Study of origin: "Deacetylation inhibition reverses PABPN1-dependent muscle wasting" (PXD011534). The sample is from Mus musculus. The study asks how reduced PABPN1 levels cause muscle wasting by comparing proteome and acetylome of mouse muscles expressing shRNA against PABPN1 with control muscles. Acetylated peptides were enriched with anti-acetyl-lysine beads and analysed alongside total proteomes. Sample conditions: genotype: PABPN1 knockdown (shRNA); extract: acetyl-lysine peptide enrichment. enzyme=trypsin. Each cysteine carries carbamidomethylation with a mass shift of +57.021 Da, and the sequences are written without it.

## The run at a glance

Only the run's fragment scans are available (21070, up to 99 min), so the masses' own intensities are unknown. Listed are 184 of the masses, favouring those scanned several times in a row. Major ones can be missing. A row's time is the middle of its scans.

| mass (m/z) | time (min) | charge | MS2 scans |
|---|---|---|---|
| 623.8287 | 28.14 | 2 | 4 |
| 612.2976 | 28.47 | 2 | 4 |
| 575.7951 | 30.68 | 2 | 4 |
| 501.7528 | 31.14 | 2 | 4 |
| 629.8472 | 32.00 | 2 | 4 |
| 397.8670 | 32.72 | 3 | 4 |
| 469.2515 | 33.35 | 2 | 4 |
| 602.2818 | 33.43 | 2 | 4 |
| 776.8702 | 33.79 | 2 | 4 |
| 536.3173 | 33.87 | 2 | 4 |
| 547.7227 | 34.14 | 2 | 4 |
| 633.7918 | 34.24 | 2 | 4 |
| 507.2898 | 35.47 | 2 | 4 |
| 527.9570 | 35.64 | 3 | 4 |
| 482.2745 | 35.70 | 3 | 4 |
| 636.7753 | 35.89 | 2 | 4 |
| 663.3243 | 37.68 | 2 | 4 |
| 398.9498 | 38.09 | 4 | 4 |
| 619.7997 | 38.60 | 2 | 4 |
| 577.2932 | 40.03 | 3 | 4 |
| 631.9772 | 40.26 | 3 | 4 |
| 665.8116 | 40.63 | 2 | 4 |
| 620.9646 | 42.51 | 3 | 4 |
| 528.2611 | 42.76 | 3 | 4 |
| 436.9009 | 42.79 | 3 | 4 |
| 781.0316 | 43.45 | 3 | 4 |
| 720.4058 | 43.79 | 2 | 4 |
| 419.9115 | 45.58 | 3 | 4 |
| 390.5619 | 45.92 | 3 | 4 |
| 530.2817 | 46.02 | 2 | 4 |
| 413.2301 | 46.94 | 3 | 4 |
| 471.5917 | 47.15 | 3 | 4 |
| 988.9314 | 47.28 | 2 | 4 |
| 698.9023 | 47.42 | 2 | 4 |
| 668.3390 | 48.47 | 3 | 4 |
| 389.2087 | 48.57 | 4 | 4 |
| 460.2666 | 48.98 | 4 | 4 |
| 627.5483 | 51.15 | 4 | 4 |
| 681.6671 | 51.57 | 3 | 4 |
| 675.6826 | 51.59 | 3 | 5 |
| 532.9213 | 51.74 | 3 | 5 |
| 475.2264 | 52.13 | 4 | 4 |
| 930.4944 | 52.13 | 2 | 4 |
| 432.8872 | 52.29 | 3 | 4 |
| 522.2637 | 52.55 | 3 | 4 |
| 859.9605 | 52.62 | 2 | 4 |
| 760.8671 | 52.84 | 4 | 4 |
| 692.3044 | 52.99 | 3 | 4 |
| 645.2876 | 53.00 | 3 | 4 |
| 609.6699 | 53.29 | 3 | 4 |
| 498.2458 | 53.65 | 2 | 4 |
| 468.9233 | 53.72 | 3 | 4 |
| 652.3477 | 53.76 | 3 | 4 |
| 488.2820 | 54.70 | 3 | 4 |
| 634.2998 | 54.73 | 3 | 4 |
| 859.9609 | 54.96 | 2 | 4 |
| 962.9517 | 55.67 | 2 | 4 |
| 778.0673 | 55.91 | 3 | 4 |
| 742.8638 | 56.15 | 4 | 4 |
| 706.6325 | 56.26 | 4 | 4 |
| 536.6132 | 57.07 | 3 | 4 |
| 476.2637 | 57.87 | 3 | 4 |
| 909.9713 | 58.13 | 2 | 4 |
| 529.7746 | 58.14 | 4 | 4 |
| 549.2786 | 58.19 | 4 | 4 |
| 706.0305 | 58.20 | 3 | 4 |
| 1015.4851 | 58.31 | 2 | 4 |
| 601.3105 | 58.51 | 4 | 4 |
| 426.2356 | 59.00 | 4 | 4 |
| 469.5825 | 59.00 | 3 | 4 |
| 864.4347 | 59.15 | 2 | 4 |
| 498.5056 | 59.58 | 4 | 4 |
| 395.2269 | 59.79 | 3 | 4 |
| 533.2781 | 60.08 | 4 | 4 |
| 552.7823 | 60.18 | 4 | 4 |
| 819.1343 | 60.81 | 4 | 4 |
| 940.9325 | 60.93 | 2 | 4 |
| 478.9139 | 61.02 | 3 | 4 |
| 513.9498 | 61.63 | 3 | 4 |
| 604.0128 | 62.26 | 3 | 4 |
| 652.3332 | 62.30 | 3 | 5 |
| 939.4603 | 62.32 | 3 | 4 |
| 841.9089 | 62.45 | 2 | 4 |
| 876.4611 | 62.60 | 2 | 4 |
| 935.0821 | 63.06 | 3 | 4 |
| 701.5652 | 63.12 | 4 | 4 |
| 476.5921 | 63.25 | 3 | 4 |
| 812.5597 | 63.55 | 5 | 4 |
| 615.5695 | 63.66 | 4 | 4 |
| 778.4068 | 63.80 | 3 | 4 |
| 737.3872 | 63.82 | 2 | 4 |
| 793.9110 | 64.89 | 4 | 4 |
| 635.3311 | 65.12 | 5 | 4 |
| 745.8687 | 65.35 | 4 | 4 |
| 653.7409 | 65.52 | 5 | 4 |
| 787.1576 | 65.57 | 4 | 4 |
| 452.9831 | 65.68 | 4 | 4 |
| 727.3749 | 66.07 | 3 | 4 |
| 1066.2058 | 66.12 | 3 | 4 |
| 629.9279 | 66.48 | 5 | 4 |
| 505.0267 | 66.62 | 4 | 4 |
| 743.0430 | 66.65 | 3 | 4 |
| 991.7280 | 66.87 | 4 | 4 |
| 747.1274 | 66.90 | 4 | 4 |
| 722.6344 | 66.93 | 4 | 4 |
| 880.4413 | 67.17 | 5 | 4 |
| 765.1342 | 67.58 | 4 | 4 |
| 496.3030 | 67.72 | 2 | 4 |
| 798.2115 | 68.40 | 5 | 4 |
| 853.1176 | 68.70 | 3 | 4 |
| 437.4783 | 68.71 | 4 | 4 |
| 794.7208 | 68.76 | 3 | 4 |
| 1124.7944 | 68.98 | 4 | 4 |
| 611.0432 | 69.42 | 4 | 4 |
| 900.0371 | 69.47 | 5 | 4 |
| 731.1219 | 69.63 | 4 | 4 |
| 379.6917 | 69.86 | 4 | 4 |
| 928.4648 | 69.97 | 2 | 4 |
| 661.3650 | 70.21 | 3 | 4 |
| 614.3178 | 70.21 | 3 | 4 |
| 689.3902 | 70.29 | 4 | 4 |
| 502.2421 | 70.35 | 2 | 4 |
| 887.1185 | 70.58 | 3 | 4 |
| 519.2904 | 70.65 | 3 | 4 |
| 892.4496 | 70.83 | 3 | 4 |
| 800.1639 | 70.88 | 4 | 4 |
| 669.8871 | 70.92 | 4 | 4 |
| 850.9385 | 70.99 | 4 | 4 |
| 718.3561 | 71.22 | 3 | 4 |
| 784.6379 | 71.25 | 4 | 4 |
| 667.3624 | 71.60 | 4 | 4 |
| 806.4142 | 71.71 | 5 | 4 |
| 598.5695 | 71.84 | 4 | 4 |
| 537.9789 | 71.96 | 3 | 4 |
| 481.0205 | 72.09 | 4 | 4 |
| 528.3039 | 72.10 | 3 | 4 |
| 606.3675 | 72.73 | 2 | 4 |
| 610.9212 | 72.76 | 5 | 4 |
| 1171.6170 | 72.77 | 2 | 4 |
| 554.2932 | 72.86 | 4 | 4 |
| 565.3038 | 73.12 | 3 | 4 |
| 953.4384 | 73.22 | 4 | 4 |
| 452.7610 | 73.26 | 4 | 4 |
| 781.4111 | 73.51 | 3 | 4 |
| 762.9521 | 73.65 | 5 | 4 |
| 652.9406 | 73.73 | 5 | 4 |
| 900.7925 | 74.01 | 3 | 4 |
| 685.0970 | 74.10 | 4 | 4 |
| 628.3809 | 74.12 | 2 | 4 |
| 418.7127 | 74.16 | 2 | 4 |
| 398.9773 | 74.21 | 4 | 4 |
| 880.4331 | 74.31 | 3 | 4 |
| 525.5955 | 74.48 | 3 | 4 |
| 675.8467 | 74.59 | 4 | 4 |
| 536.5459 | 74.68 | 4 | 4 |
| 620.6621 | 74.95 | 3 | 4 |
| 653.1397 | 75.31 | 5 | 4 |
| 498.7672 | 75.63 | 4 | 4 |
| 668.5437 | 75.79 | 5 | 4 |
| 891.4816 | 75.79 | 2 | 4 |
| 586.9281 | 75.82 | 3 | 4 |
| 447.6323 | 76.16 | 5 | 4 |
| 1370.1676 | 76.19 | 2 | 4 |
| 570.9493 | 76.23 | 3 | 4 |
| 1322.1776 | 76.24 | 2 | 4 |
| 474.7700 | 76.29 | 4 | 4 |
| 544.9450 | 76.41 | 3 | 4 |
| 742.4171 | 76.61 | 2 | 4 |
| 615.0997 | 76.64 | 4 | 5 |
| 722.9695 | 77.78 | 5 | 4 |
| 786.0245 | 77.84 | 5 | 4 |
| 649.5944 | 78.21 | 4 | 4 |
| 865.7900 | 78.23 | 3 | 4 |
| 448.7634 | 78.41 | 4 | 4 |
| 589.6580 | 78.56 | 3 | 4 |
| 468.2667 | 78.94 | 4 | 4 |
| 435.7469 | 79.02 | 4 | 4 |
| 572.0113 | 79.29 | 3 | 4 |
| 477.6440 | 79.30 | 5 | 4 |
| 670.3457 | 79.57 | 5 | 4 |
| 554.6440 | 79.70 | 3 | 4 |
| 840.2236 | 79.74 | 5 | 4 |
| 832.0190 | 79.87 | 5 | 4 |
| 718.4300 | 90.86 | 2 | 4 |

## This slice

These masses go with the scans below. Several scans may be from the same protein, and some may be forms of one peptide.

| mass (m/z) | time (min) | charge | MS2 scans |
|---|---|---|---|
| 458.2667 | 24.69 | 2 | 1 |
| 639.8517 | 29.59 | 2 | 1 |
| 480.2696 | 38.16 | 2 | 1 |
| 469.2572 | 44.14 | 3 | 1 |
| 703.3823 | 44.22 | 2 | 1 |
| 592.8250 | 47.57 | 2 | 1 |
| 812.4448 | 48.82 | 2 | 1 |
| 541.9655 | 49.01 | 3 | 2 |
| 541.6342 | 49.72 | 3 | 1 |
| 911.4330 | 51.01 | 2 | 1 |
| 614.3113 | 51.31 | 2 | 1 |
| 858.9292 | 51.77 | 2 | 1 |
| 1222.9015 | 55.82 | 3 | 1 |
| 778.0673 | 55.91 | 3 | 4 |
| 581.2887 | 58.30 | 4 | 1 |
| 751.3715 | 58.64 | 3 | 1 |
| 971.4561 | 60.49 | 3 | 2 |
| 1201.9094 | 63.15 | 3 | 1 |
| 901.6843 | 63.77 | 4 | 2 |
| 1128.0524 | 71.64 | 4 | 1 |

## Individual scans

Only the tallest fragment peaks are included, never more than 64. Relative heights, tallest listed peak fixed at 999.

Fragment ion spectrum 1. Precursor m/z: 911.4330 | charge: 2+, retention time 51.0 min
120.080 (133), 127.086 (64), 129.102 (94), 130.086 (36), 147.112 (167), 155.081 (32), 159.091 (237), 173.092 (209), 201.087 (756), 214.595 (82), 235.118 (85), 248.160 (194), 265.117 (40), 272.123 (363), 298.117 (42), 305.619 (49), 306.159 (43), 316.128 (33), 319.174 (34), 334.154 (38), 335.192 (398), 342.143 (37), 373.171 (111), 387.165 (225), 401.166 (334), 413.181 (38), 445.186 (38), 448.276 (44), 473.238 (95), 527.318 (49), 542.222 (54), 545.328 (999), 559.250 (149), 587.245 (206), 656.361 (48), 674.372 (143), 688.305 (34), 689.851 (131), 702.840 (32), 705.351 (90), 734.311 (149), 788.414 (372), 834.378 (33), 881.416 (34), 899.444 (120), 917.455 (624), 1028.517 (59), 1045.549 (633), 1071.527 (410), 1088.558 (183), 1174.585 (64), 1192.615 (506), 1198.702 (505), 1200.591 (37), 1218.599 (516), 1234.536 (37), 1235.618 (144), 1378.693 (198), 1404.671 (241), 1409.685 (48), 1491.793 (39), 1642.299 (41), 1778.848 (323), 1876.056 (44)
Ranking:
1) AEAEWFK(+42.01)ENEPLSTK picked at isotope +1 (confident)
Peak identities: 147.112 is y1 | 248.160 is y2 | 335.192 is y3 | 448.276 is y4 | 545.328 is y5 | 674.372 is y6 | 788.414 is y7 | 917.455 is y8 | 201.087 is b2 | 272.123 is b3 | 401.166 is b4 | 587.245 is b5 | 734.311 is b6 | 129.102 is y1-H2O | 130.086 is y1-NH3 | 527.318 is y5-H2O | 656.361 is y6-H2O | 899.444 is y8-H2O | 173.092 is a2 | 373.171 is a4 | 559.250 is a5 | 298.117 is EW-H2O internal | 306.159 is WF-CO internal | 316.128 is EW internal | 334.154 is WF internal | 387.165 is AEW internal | 120.080 is imm(F) | 159.091 is imm(W)

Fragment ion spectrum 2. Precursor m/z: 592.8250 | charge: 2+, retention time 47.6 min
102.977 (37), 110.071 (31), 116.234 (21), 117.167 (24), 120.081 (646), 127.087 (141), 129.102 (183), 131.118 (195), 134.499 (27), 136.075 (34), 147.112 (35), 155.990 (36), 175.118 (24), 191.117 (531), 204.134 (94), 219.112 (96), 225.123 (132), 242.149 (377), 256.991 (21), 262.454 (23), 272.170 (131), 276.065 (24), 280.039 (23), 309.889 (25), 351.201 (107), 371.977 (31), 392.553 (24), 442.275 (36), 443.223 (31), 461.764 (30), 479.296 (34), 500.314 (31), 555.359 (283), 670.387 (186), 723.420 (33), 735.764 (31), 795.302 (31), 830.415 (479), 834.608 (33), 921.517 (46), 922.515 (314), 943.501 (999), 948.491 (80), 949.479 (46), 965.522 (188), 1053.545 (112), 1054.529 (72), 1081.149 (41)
Ranking:
1) LQICDIK(+42.01)PR (confident)
Peak identities: 175.118 is y1 | 272.170 is y2 | 442.275 is y3 | 555.359 is y4 | 670.387 is y5 | 830.415 is y6 | 943.501 is y7 | 242.149 is b2 | 1053.545 is y8-H2O | 1054.529 is y8-NH3 | 225.123 is b2-NH3 | 276.065 is CD internal

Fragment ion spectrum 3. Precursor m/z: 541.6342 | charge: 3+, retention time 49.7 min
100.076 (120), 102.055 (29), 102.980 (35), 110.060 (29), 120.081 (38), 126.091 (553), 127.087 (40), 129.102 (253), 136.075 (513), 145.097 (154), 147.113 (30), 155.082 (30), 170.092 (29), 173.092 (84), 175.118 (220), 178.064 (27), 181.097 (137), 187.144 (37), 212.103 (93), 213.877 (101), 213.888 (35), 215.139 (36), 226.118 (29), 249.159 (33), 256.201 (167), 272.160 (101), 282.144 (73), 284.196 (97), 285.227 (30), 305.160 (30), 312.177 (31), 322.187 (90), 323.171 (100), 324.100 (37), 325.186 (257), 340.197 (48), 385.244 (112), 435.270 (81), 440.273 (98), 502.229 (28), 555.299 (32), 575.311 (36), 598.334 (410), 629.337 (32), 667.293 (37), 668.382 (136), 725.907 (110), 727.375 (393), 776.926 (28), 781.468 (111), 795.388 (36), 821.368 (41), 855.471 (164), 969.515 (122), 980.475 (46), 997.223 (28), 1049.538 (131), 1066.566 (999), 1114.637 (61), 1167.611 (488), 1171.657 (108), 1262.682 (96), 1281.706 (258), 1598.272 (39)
Ranking:
1) ATK(+42.01)LTPNKEYIFR (confident)
Peak identities: 175.118 is y1 | 322.187 is y2 | 435.270 is y3 | 598.334 is y4 | 727.375 is y5 | 855.471 is y6 | 969.515 is y7 | 1066.566 is y8 | 1167.611 is y9 | 725.907 is y11^2 | 173.092 is b2 | 305.160 is y2-NH3 | 1049.538 is y8-NH3 | 1262.682 is y10-H2O | 155.082 is b2-H2O | 325.186 is b3-H2O | 145.097 is a2 | 187.144 is LT-CO internal | 212.103 is PN internal | 215.139 is LT internal | 256.201 is K(+42.01)L-CO internal | 272.160 is TK(+42.01) internal | 284.196 is K(+42.01)L internal | 340.197 is PNK internal | 385.244 is TK(+42.01)L internal | 102.055 is imm(E) | 120.081 is imm(F) | 126.091 is imm(K(ac)-NH3) | 136.075 is imm(Y)

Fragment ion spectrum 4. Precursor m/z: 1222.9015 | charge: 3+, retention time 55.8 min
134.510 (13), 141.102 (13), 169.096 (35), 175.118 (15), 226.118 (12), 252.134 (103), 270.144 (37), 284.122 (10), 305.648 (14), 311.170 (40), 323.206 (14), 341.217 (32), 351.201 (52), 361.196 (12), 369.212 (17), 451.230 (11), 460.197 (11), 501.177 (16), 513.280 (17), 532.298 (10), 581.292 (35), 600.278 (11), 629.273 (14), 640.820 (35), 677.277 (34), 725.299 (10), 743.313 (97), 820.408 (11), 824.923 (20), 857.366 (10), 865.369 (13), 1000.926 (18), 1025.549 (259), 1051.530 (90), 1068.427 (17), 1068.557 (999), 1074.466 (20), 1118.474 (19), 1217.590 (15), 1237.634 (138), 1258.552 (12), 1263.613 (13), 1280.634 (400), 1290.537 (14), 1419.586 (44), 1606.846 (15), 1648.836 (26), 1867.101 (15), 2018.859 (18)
Ranking:
1) NKCGPGEPAYTDEPVNMSAPATVPDPPENVK(+43.01)WR (tentative)
Peak identities: 175.118 is y1 | 361.196 is y2 | 532.298 is y3 | 1068.557 is y8 | 1280.634 is y10 | 640.820 is y10^2 | 1648.836 is y14 | 824.923 is y14^2 | 460.197 is b4 | 743.313 is b7 | 1074.466 is b10 | 1290.537 is b12 | 1419.586 is b13 | 865.369 is b16^2 | 2018.859 is b19 | 1051.530 is y8-NH3 | 1263.613 is y10-NH3 | 226.118 is b2-NH3 | 725.299 is b7-H2O | 1000.926 is b19-H2O^2 | 141.102 is PA-CO internal | 169.096 is PA internal | 252.134 is PAT-H2O internal | 270.144 is PAT internal | 284.122 is PGE internal | 311.170 is PVN internal | 369.212 is PATV internal | 581.292 is PATVPD internal | 600.278 is PVNMSA internal | 677.277 is PAYTDE internal

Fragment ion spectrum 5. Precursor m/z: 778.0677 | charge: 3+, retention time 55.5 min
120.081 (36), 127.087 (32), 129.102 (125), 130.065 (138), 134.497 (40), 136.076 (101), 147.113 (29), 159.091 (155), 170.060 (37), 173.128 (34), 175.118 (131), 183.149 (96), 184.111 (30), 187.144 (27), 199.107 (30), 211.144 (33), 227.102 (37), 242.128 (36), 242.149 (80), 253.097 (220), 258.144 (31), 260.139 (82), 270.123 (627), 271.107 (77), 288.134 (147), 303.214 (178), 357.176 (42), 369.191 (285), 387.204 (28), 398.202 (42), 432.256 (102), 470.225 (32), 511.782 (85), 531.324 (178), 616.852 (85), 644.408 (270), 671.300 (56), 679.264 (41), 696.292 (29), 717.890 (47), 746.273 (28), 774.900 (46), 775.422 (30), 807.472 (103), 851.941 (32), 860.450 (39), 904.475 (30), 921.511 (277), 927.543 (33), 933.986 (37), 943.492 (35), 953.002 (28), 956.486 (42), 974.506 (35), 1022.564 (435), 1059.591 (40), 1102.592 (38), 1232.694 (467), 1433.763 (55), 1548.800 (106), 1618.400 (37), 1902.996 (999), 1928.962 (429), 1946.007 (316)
Ranking:
1) WTVPEK(+42.01)DGGSPITNYIVEKR picked at isotope +1 (confident)
Peak identities: 175.118 is y1 | 303.214 is y2 | 432.256 is y3 | 531.324 is y4 | 644.408 is y5 | 807.472 is y6 | 921.511 is y7 | 1022.564 is y8 | 511.782 is y8^2 | 1232.694 is y10 | 616.852 is y10^2 | 1433.763 is y13 | 1548.800 is y14 | 774.900 is y14^2 | 288.134 is b2 | 387.204 is b3 | 270.123 is b2-H2O | 369.191 is b3-H2O | 260.139 is a2 | 183.149 is PI-CO internal | 199.107 is PE-CO internal | 211.144 is PI internal | 227.102 is PE internal | 258.144 is EK internal | 136.076 is imm(Y) | 159.091 is imm(W)

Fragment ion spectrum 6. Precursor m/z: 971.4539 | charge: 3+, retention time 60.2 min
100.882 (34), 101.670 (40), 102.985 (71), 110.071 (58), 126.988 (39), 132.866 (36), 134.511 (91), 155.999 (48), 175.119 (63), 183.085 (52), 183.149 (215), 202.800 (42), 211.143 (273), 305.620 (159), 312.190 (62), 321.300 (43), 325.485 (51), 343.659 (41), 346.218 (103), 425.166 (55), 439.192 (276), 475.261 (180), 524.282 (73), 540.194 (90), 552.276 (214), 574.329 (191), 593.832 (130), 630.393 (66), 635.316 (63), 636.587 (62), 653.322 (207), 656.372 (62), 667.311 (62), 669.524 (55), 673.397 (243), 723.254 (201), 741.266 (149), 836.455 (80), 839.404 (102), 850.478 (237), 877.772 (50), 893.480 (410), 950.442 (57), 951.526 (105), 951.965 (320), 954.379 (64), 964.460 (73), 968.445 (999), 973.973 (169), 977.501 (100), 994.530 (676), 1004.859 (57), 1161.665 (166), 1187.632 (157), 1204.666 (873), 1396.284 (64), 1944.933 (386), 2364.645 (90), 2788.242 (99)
Ranking:
1) DSVHLTWEPPDDDGGSPLTGYVVEK(+43.01)R (fairly confident)
Peak identities: 175.119 is y1 | 346.218 is y2 | 475.261 is y3 | 574.329 is y4 | 673.397 is y5 | 836.455 is y6 | 893.480 is y7 | 994.530 is y8 | 1204.666 is y10 | 1944.933 is y18 | 439.192 is b4 | 552.276 is b5 | 653.322 is b6 | 839.404 is b7 | 968.445 is b8 | 656.372 is y5-NH3 | 977.501 is y8-NH3 | 1187.632 is y10-NH3 | 593.832 is y10-H2O^2 | 964.460 is y18-NH3^2 | 635.316 is b6-H2O | 950.442 is b8-H2O | 524.282 is a5 | 183.149 is PL-CO internal | 211.143 is PL internal | 312.190 is PLT internal | 425.166 is PPDD internal | 540.194 is PPDDD internal | 110.071 is imm(H)

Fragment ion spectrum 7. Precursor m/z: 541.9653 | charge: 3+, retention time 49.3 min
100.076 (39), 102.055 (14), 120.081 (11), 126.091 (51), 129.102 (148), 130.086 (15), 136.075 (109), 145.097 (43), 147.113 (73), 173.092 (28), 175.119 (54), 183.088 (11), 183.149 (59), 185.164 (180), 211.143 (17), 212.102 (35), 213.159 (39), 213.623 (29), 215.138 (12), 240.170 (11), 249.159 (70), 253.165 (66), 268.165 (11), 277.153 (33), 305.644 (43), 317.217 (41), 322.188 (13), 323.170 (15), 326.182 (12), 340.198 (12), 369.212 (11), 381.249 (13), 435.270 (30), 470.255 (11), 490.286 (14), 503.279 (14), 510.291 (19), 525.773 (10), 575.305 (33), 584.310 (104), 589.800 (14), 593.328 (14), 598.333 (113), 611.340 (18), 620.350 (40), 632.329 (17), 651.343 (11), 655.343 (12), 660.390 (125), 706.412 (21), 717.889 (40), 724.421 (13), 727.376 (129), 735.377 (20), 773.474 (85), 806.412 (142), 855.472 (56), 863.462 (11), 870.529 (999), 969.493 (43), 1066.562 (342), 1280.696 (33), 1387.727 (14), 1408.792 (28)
Ranking:
1) ATK(+42.01)LTPNKEYIFR picked at isotope +1 (confident)
Peak identities: 175.119 is y1 | 322.188 is y2 | 435.270 is y3 | 598.333 is y4 | 727.376 is y5 | 855.472 is y6 | 1066.562 is y8 | 584.310 is y9^2 | 1280.696 is y10 | 173.092 is b2 | 575.305 is y9-H2O^2 | 145.097 is a2 | 340.198 is PNK internal | 102.055 is imm(E) | 120.081 is imm(F) | 126.091 is imm(K(ac)-NH3) | 136.075 is imm(Y)

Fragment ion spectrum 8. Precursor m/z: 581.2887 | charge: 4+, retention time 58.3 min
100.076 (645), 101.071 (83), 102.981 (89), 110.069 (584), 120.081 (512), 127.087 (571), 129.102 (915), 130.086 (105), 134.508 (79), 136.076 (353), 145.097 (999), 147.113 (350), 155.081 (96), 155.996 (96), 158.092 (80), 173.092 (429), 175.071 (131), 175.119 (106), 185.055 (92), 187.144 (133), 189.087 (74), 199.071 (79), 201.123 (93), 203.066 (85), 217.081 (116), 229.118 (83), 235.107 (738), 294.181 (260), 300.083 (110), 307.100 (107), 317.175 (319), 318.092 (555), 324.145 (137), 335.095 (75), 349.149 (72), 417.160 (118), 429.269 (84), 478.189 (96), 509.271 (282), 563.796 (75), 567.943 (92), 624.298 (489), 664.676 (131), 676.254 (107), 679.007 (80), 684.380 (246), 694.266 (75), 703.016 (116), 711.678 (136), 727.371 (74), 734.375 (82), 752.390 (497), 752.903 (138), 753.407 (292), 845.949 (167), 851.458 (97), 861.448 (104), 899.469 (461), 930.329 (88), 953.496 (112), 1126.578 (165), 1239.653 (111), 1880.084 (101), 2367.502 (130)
Ranking:
1) ATDSDVWHK(+42.01)LSSTVKDTNFK picked at isotope +1 (fairly confident)
Peak identities: 147.113 is y1 | 294.181 is y2 | 509.271 is y4 | 624.298 is y5 | 752.390 is y6 | 851.458 is y7 | 1126.578 is y10 | 563.796 is y10^2 | 1239.653 is y11 | 173.092 is b2 | 129.102 is y1-H2O | 130.086 is y1-NH3 | 734.375 is y6-H2O | 155.081 is b2-H2O | 145.097 is a2 | 300.083 is DSD-H2O internal | 318.092 is DSD internal | 417.160 is DSDV internal | 478.189 is DTNF internal | 110.069 is imm(H) | 120.081 is imm(F)

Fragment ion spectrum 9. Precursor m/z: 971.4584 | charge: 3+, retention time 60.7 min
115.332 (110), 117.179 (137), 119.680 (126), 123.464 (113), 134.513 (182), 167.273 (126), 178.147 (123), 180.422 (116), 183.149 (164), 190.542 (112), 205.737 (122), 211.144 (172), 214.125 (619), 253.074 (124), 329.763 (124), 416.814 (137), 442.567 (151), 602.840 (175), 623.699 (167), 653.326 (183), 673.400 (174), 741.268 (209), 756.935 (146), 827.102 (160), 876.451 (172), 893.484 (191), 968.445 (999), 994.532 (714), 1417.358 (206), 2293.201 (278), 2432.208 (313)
Ranking:
1) DSVHLTWEPPDDDGGSPLTGYVVEK(+43.01)R (tentative)
Peak identities: 673.400 is y5 | 893.484 is y7 | 994.532 is y8 | 602.840 is y10^2 | 653.326 is b6 | 968.445 is b8 | 876.451 is y7-NH3

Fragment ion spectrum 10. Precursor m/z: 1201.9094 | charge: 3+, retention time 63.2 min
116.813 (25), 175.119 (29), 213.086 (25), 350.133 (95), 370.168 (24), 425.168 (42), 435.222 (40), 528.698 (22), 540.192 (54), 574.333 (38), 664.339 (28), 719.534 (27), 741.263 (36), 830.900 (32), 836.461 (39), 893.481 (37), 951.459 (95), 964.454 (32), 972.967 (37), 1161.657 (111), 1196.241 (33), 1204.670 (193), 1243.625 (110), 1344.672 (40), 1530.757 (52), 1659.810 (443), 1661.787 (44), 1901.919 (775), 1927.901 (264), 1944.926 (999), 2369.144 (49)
Ranking:
1) FSDITKDSVHLTWEPPDDDGGSPLTGYVVEK(+43.01)R (tentative)
Peak identities: 175.119 is y1 | 574.333 is y4 | 836.461 is y6 | 893.481 is y7 | 1204.670 is y10 | 1944.926 is y18 | 972.967 is y18^2 | 350.133 is b3 | 1243.625 is b11 | 1344.672 is b12 | 1530.757 is b13 | 1659.810 is b14 | 1927.901 is y18-NH3 | 964.454 is y18-NH3^2 | 1196.241 is precursor-NH3^3 | 213.086 is PD internal | 425.168 is PPDD internal | 435.222 is LTGY internal | 540.192 is PPDDD internal

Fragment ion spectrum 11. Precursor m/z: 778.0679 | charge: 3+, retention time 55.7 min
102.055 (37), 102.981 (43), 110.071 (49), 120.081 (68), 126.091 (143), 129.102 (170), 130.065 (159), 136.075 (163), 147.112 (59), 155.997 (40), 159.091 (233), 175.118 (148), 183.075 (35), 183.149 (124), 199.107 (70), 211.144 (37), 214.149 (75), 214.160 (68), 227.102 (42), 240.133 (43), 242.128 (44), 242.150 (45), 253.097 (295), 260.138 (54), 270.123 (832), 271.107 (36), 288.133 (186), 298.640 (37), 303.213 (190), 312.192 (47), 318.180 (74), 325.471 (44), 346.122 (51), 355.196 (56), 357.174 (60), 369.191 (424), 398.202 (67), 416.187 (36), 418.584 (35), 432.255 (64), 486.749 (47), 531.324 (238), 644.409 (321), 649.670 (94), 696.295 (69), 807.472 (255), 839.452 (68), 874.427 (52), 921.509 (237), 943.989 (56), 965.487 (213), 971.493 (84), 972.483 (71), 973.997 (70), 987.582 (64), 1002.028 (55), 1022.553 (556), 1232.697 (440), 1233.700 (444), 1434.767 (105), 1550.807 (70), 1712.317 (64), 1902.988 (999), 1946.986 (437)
Ranking:
1) WTVPEK(+42.01)DGGSPITNYIVEKR picked at isotope +1 (confident)
Peak identities: 175.118 is y1 | 303.213 is y2 | 432.255 is y3 | 531.324 is y4 | 644.409 is y5 | 807.472 is y6 | 921.509 is y7 | 1022.553 is y8 | 1232.697 is y10 | 288.133 is b2 | 270.123 is b2-H2O | 369.191 is b3-H2O | 260.138 is a2 | 183.149 is PI-CO internal | 199.107 is PE-CO internal | 211.144 is PI internal | 227.102 is PE internal | 312.192 is PIT internal | 355.196 is GSPI internal | 102.055 is imm(E) | 126.091 is imm(K(ac)-NH3) | 136.075 is imm(Y) | 159.091 is imm(W) | 1233.700 is y10 iso1

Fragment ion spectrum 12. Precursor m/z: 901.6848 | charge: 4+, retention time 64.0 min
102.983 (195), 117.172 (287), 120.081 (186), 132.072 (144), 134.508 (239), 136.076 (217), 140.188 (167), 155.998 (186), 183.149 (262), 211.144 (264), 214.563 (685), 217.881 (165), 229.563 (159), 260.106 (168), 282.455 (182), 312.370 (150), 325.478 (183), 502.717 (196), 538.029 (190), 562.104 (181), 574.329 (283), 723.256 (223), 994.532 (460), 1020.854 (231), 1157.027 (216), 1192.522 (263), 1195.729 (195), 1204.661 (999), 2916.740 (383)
Ranking:
1) FSDITKDSVHLTWEPPDDDGGSPLTGYVVEK(+43.01)R (tentative)
Peak identities: 574.329 is y4 | 994.532 is y8 | 1204.661 is y10 | 1157.027 is b21^2 | 120.081 is imm(F) | 136.076 is imm(Y)

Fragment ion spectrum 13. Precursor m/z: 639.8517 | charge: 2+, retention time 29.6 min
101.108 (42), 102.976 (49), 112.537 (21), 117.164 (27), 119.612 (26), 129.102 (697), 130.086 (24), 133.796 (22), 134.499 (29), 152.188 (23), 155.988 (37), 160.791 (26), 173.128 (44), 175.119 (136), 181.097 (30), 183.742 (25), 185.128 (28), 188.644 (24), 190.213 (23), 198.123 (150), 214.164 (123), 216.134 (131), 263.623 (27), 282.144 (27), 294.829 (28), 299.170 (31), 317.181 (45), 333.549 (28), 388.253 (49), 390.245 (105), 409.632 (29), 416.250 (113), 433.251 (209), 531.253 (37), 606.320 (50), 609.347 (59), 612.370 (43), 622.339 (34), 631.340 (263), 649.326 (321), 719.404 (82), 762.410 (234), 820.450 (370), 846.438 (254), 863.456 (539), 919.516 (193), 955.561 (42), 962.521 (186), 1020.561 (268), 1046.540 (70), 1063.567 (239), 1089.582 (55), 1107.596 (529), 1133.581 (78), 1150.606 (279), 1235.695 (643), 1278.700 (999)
Ranking:
1) KSTVTITDSK(+43.01)R (fairly confident)
Peak identities: 175.119 is y1 | 433.251 is y3 | 649.326 is y5 | 762.410 is y6 | 863.456 is y7 | 962.521 is y8 | 1063.567 is y9 | 1150.606 is y10 | 216.134 is b2 | 317.181 is b3 | 416.250 is b4 | 531.253 is y4-NH3 | 846.438 is y7-NH3 | 1046.540 is y9-NH3 | 1133.581 is y10-NH3 | 198.123 is b2-H2O | 299.170 is b3-H2O | 612.370 is b6-H2O | 101.108 is a1 | 388.253 is a4 | 631.340 is precursor-NH3^2 | 1278.700 is precursor

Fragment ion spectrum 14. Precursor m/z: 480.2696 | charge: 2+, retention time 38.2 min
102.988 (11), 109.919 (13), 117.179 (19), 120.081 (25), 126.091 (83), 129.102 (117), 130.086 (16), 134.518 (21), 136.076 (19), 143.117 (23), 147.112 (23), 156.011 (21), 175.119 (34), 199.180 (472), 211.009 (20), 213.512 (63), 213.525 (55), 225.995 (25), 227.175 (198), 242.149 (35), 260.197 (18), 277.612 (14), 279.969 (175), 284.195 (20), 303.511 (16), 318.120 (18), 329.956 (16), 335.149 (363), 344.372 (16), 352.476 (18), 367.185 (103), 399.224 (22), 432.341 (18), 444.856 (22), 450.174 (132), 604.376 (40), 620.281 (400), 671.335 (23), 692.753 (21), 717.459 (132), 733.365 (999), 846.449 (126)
Ranking:
1) LIIK(+42.01)DCR (confident)
Peak identities: 175.119 is y1 | 335.149 is y2 | 450.174 is y3 | 620.281 is y4 | 733.365 is y5 | 367.185 is y5^2 | 846.449 is y6 | 227.175 is b2 | 318.120 is y2-NH3 | 199.180 is a2 | 284.195 is IK(+42.01) internal | 399.224 is IK(+42.01)D internal | 126.091 is imm(K(ac)-NH3) | 143.117 is imm(K(ac))

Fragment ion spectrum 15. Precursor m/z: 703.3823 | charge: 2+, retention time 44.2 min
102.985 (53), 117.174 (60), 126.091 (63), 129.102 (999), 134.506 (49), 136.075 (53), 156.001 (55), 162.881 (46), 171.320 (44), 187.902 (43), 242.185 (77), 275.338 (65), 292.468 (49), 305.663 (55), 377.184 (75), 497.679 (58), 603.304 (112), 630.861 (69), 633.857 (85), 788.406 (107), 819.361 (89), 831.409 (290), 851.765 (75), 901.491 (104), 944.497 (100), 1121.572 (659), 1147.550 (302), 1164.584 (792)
Ranking:
1) IKGYIVEK(+43.01)CPR (tentative)
Peak identities: 603.304 is y4 | 831.409 is y6 | 944.497 is y7 | 1164.584 is y9 | 242.185 is b2 | 1147.550 is y9-NH3 | 136.075 is imm(Y)

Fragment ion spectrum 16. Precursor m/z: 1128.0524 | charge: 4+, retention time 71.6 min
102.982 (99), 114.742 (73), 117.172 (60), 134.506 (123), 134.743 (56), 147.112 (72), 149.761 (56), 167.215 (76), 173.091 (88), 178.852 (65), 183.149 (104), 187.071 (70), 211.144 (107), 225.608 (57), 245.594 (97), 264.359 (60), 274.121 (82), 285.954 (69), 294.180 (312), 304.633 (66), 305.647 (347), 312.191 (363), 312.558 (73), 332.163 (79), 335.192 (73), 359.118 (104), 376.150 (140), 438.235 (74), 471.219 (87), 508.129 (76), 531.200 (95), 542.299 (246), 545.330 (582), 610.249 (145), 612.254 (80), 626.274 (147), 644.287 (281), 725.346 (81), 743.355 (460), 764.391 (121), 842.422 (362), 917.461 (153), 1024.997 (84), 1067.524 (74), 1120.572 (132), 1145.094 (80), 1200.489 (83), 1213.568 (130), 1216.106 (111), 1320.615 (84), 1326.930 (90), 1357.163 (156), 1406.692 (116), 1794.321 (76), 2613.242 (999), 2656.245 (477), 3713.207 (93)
Ranking:
1) TADQDLVVDAGQPLTMVVPYDAYPK(+42.01)AEAEWFKENEPLSTK picked at isotope +1 (tentative)
2) TADQDLVVDAGQPLTMVVPYDAYPKAEAEWFK(+42.01)ENEPLSTK picked at isotope +1 (tentative)
Too few site-determining ions to place the modification firmly.
Peak identities, taking the likeliest candidate: 147.112 is y1 | 335.192 is y3 | 545.330 is y5 | 917.461 is y8 | 173.091 is b2 | 531.200 is b5 | 644.287 is b6 | 743.355 is b7 | 842.422 is b8 | 1213.568 is b12 | 626.274 is b6-H2O | 725.346 is b7-H2O | 1357.163 is b25-NH3^2 | 294.180 is PLT-H2O internal | 312.191 is PLT internal | 332.163 is TMV internal | 359.118 is DQD internal | 376.150 is PYD internal | 542.299 is PLTMV internal | 610.249 is PYDAY internal

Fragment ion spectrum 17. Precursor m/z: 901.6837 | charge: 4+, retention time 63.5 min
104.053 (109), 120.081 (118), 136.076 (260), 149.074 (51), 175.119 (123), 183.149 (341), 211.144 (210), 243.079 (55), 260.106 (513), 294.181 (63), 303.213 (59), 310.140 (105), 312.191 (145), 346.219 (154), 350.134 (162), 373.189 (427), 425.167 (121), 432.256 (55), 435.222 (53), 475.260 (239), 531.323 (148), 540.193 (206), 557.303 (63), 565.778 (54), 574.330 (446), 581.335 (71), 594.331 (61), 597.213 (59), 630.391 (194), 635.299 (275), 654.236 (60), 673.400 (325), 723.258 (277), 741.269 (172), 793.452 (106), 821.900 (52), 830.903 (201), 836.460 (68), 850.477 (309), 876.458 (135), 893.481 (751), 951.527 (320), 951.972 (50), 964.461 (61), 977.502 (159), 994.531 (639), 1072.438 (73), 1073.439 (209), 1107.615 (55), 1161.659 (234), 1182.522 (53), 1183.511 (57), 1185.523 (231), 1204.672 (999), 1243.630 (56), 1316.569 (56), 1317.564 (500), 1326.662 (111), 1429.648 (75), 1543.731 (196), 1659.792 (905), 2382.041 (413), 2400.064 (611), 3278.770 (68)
Ranking:
1) FSDITKDSVHLTWEPPDDDGGSPLTGYVVEK(+43.01)R (tentative)
Peak identities: 175.119 is y1 | 346.219 is y2 | 475.260 is y3 | 574.330 is y4 | 673.400 is y5 | 836.460 is y6 | 893.481 is y7 | 994.531 is y8 | 1107.615 is y9 | 1204.672 is y10 | 350.134 is b3 | 565.778 is b10^2 | 1243.630 is b11 | 1659.792 is b14 | 2400.064 is b22 | 557.303 is y4-NH3 | 876.458 is y7-NH3 | 977.502 is y8-NH3 | 964.461 is y18-NH3^2 | 1326.662 is b12-H2O | 2382.041 is b22-H2O | 183.149 is PL-CO internal | 211.144 is PL internal | 294.181 is PLT-H2O internal | 310.140 is PPD internal | 312.191 is PLT internal | 425.167 is PPDD internal | 435.222 is LTGY internal | 540.193 is PPDDD internal | 597.213 is PPDDDG internal | 120.081 is imm(F) | 136.076 is imm(Y)

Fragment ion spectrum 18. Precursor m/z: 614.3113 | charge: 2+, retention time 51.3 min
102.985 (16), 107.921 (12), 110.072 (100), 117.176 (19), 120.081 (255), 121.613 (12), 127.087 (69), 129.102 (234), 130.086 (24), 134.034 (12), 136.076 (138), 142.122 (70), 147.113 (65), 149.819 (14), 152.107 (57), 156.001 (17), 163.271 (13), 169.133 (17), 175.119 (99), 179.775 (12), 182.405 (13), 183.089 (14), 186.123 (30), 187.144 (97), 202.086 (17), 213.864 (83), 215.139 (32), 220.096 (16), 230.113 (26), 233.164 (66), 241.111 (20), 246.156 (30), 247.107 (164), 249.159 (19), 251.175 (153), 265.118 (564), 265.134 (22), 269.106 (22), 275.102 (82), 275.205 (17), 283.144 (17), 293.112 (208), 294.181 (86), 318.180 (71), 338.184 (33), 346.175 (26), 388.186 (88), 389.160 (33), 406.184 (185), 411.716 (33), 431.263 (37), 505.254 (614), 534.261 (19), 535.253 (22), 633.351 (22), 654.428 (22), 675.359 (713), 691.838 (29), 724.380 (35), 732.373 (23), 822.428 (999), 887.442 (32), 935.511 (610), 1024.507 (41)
Ranking:
1) EYLFK(+42.01)VCAR (confident)
Peak identities: 175.119 is y1 | 246.156 is y2 | 406.184 is y3 | 505.254 is y4 | 675.359 is y5 | 338.184 is y5^2 | 935.511 is y7 | 293.112 is b2 | 389.160 is y3-NH3 | 275.102 is b2-H2O | 388.186 is b3-H2O | 535.253 is b4-H2O | 265.118 is a2 | 318.180 is FK(+42.01) internal | 431.263 is LFK(+42.01) internal | 120.081 is imm(F) | 136.076 is imm(Y)

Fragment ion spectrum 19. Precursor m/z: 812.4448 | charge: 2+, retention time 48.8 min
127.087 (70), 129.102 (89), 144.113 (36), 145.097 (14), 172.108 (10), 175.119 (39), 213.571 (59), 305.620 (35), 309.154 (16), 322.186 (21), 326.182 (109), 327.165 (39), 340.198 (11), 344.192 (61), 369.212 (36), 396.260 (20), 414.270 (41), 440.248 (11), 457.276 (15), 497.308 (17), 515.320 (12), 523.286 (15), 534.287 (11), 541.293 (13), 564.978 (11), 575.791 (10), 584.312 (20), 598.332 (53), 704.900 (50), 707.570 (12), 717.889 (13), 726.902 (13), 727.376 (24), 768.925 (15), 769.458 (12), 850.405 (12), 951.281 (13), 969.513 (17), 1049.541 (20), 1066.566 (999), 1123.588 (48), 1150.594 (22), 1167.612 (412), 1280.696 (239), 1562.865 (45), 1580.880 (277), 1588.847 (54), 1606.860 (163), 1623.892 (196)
Ranking:
1) ATK(+42.01)LTPNKEYIFR picked at isotope +1 (fairly confident)
Peak identities: 175.119 is y1 | 322.186 is y2 | 598.332 is y4 | 727.376 is y5 | 969.513 is y7 | 1066.566 is y8 | 1167.612 is y9 | 584.312 is y9^2 | 1280.696 is y10 | 1049.541 is y8-NH3 | 1150.594 is y9-NH3 | 575.791 is y9-NH3^2 | 440.248 is b8-NH3^2 | 145.097 is a2 | 340.198 is PNK internal | 534.287 is KEYI internal

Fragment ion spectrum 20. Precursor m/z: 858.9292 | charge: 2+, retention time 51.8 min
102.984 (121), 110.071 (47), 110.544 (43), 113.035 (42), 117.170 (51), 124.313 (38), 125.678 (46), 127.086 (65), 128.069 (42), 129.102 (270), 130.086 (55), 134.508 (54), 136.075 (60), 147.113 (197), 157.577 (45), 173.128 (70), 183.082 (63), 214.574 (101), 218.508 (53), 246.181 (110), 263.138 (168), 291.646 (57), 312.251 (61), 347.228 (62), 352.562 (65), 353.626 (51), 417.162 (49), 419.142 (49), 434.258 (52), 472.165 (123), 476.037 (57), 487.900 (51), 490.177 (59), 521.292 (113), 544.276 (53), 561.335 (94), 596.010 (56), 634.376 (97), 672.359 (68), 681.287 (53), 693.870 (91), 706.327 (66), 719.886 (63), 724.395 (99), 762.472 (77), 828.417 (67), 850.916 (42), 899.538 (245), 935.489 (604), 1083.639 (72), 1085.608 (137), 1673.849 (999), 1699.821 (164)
Ranking:
1) (+42.01)-ATDSDVWHKLSSTVK picked at isotope +1 (confident)
Peak identities: 147.113 is y1 | 246.181 is y2 | 347.228 is y3 | 434.258 is y4 | 521.292 is y5 | 634.376 is y6 | 762.472 is y7 | 899.538 is y8 | 1085.608 is y9 | 693.870 is y12^2 | 417.162 is b4 | 129.102 is y1-H2O | 130.086 is y1-NH3 | 419.142 is TDSD internal | 110.071 is imm(H)

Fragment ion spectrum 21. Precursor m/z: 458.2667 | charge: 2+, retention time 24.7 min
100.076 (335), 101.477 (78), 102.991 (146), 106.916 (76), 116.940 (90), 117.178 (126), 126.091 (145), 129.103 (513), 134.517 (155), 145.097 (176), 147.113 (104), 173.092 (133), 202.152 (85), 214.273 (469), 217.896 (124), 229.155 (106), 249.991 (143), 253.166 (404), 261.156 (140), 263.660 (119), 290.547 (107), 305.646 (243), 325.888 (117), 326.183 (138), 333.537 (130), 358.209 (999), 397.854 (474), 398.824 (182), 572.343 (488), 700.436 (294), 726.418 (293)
Ranking:
1) ATK(+42.01)LTPNK picked at isotope +1 (confident)
Peak identities: 147.113 is y1 | 261.156 is y2 | 358.209 is y3 | 572.343 is y5 | 173.092 is b2 | 129.103 is y1-H2O | 145.097 is a2 | 126.091 is imm(K(ac)-NH3)

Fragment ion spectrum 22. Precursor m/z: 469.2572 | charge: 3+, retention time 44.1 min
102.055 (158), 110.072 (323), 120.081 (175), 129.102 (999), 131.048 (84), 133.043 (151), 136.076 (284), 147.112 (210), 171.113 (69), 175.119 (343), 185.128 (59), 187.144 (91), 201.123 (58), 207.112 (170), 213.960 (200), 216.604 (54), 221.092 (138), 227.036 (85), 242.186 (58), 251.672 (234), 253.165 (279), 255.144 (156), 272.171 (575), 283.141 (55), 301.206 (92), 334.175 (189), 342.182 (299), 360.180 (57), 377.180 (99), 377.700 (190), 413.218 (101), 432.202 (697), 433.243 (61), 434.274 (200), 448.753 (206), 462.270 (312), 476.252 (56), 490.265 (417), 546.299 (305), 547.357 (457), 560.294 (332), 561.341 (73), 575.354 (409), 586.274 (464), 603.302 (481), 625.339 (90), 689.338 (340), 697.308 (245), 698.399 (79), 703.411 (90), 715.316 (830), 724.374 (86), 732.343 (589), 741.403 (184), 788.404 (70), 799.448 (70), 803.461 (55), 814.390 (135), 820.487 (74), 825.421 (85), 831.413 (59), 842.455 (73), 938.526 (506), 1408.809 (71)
Ranking:
1) IKGYIVEK(+43.01)CPR (fairly confident)
Peak identities: 175.119 is y1 | 272.171 is y2 | 432.202 is y3 | 216.604 is y3^2 | 603.302 is y4 | 732.343 is y5 | 831.413 is y6 | 242.186 is b2 | 462.270 is b4 | 575.354 is b5 | 803.461 is b7 | 255.144 is y2-NH3 | 586.274 is y4-NH3 | 715.316 is y5-NH3 | 814.390 is y6-NH3 | 434.274 is a4 | 547.357 is a5 | 334.175 is GYI internal | 433.243 is GYIV internal | 102.055 is imm(E) | 133.043 is imm(C(cam)) | 136.076 is imm(Y)

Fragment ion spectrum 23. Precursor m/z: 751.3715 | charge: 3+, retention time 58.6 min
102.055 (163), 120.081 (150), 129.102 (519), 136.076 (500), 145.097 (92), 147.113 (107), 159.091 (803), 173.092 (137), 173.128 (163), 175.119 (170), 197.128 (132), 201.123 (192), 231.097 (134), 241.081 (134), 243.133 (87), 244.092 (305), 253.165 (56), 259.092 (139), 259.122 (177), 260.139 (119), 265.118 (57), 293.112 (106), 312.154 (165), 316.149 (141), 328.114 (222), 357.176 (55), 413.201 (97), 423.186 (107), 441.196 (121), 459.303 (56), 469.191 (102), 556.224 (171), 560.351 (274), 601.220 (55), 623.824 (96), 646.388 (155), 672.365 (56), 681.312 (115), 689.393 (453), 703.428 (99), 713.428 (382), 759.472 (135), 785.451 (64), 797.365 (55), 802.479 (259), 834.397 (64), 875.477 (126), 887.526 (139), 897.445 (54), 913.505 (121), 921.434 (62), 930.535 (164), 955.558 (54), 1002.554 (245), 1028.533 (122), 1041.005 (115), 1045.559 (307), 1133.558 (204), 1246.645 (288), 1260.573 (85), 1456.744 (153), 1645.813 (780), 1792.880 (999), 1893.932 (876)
Ranking:
1) ATWTFGDQVLEEGDRVK(+42.01)MK (confident)
Peak identities: 147.113 is y1 | 703.428 is y5 | 875.477 is y7 | 1133.558 is y9 | 1246.645 is y10 | 623.824 is y10^2 | 1645.813 is y14 | 1792.880 is y15 | 1893.932 is y16 | 173.092 is b2 | 129.102 is y1-H2O | 1456.744 is y12-NH3 | 145.097 is a2 | 102.055 is imm(E) | 120.081 is imm(F) | 159.091 is imm(W)

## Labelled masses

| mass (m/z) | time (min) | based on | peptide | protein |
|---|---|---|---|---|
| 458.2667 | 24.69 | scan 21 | ATK(+42.01)LTPNK picked at isotope +1 | Ttn |
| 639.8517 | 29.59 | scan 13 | KSTVTITDSK(+43.01)R | Ttn |
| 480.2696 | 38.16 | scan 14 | LIIK(+42.01)DCR | Ttn |
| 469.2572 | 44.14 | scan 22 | IKGYIVEK(+43.01)CPR | Ttn |
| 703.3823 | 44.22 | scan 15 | IKGYIVEK(+43.01)CPR (only a guess) | Ttn, if the peptide is right |
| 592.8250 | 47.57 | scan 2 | LQICDIK(+42.01)PR | Ttn |
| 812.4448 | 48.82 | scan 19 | ATK(+42.01)LTPNKEYIFR picked at isotope +1 | Ttn |
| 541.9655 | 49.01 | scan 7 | ATK(+42.01)LTPNKEYIFR picked at isotope +1 | Ttn |
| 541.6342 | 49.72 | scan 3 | ATK(+42.01)LTPNKEYIFR | Ttn |
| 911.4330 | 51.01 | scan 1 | AEAEWFK(+42.01)ENEPLSTK picked at isotope +1 | Ttn |
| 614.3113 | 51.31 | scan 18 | EYLFK(+42.01)VCAR | Ttn |
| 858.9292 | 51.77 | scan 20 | (+42.01)-ATDSDVWHKLSSTVK picked at isotope +1 | Ttn |
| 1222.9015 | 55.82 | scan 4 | NKCGPGEPAYTDEPVNMSAPATVPDPPENVK(+43.01)WR (only a guess) | Ttn, if the peptide is right |
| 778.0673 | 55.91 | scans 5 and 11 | WTVPEK(+42.01)DGGSPITNYIVEKR picked at isotope +1 | Ttn |
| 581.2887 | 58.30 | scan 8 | ATDSDVWHK(+42.01)LSSTVKDTNFK picked at isotope +1 | Ttn |
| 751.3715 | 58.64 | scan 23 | ATWTFGDQVLEEGDRVK(+42.01)MK | Ttn |
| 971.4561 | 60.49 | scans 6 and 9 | DSVHLTWEPPDDDGGSPLTGYVVEK(+43.01)R | Ttn |
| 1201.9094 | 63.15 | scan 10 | FSDITKDSVHLTWEPPDDDGGSPLTGYVVEK(+43.01)R (only a guess) | Ttn, if the peptide is right |
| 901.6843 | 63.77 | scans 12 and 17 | FSDITKDSVHLTWEPPDDDGGSPLTGYVVEK(+43.01)R (only a guess) | Ttn, if the peptide is right |
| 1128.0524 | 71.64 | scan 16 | TADQDLVVDAGQPLTMVVPYDAYPK(+42.01)AEAEWFKENEPLSTK picked at isotope +1 (site uncertain) | Ttn |

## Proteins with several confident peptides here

- Scans 1, 2, 3, 5, 6, 7, 8, 11, 13, 14, 16, 18, 19, 20, 21, 22 and 23: 14 peptides of Titin (Ttn, A2ASS6). These scans cover residues 14668-14674, 14757-14765, 14793-14832, 15215-15233, 15291-15316, 15345-15353, 15408-15418, 15534-15544, 15613-15645 and 15893-15912 of its 35213 residues. Scans 4, 9, 10, 12, 15 and 17 may belong here too.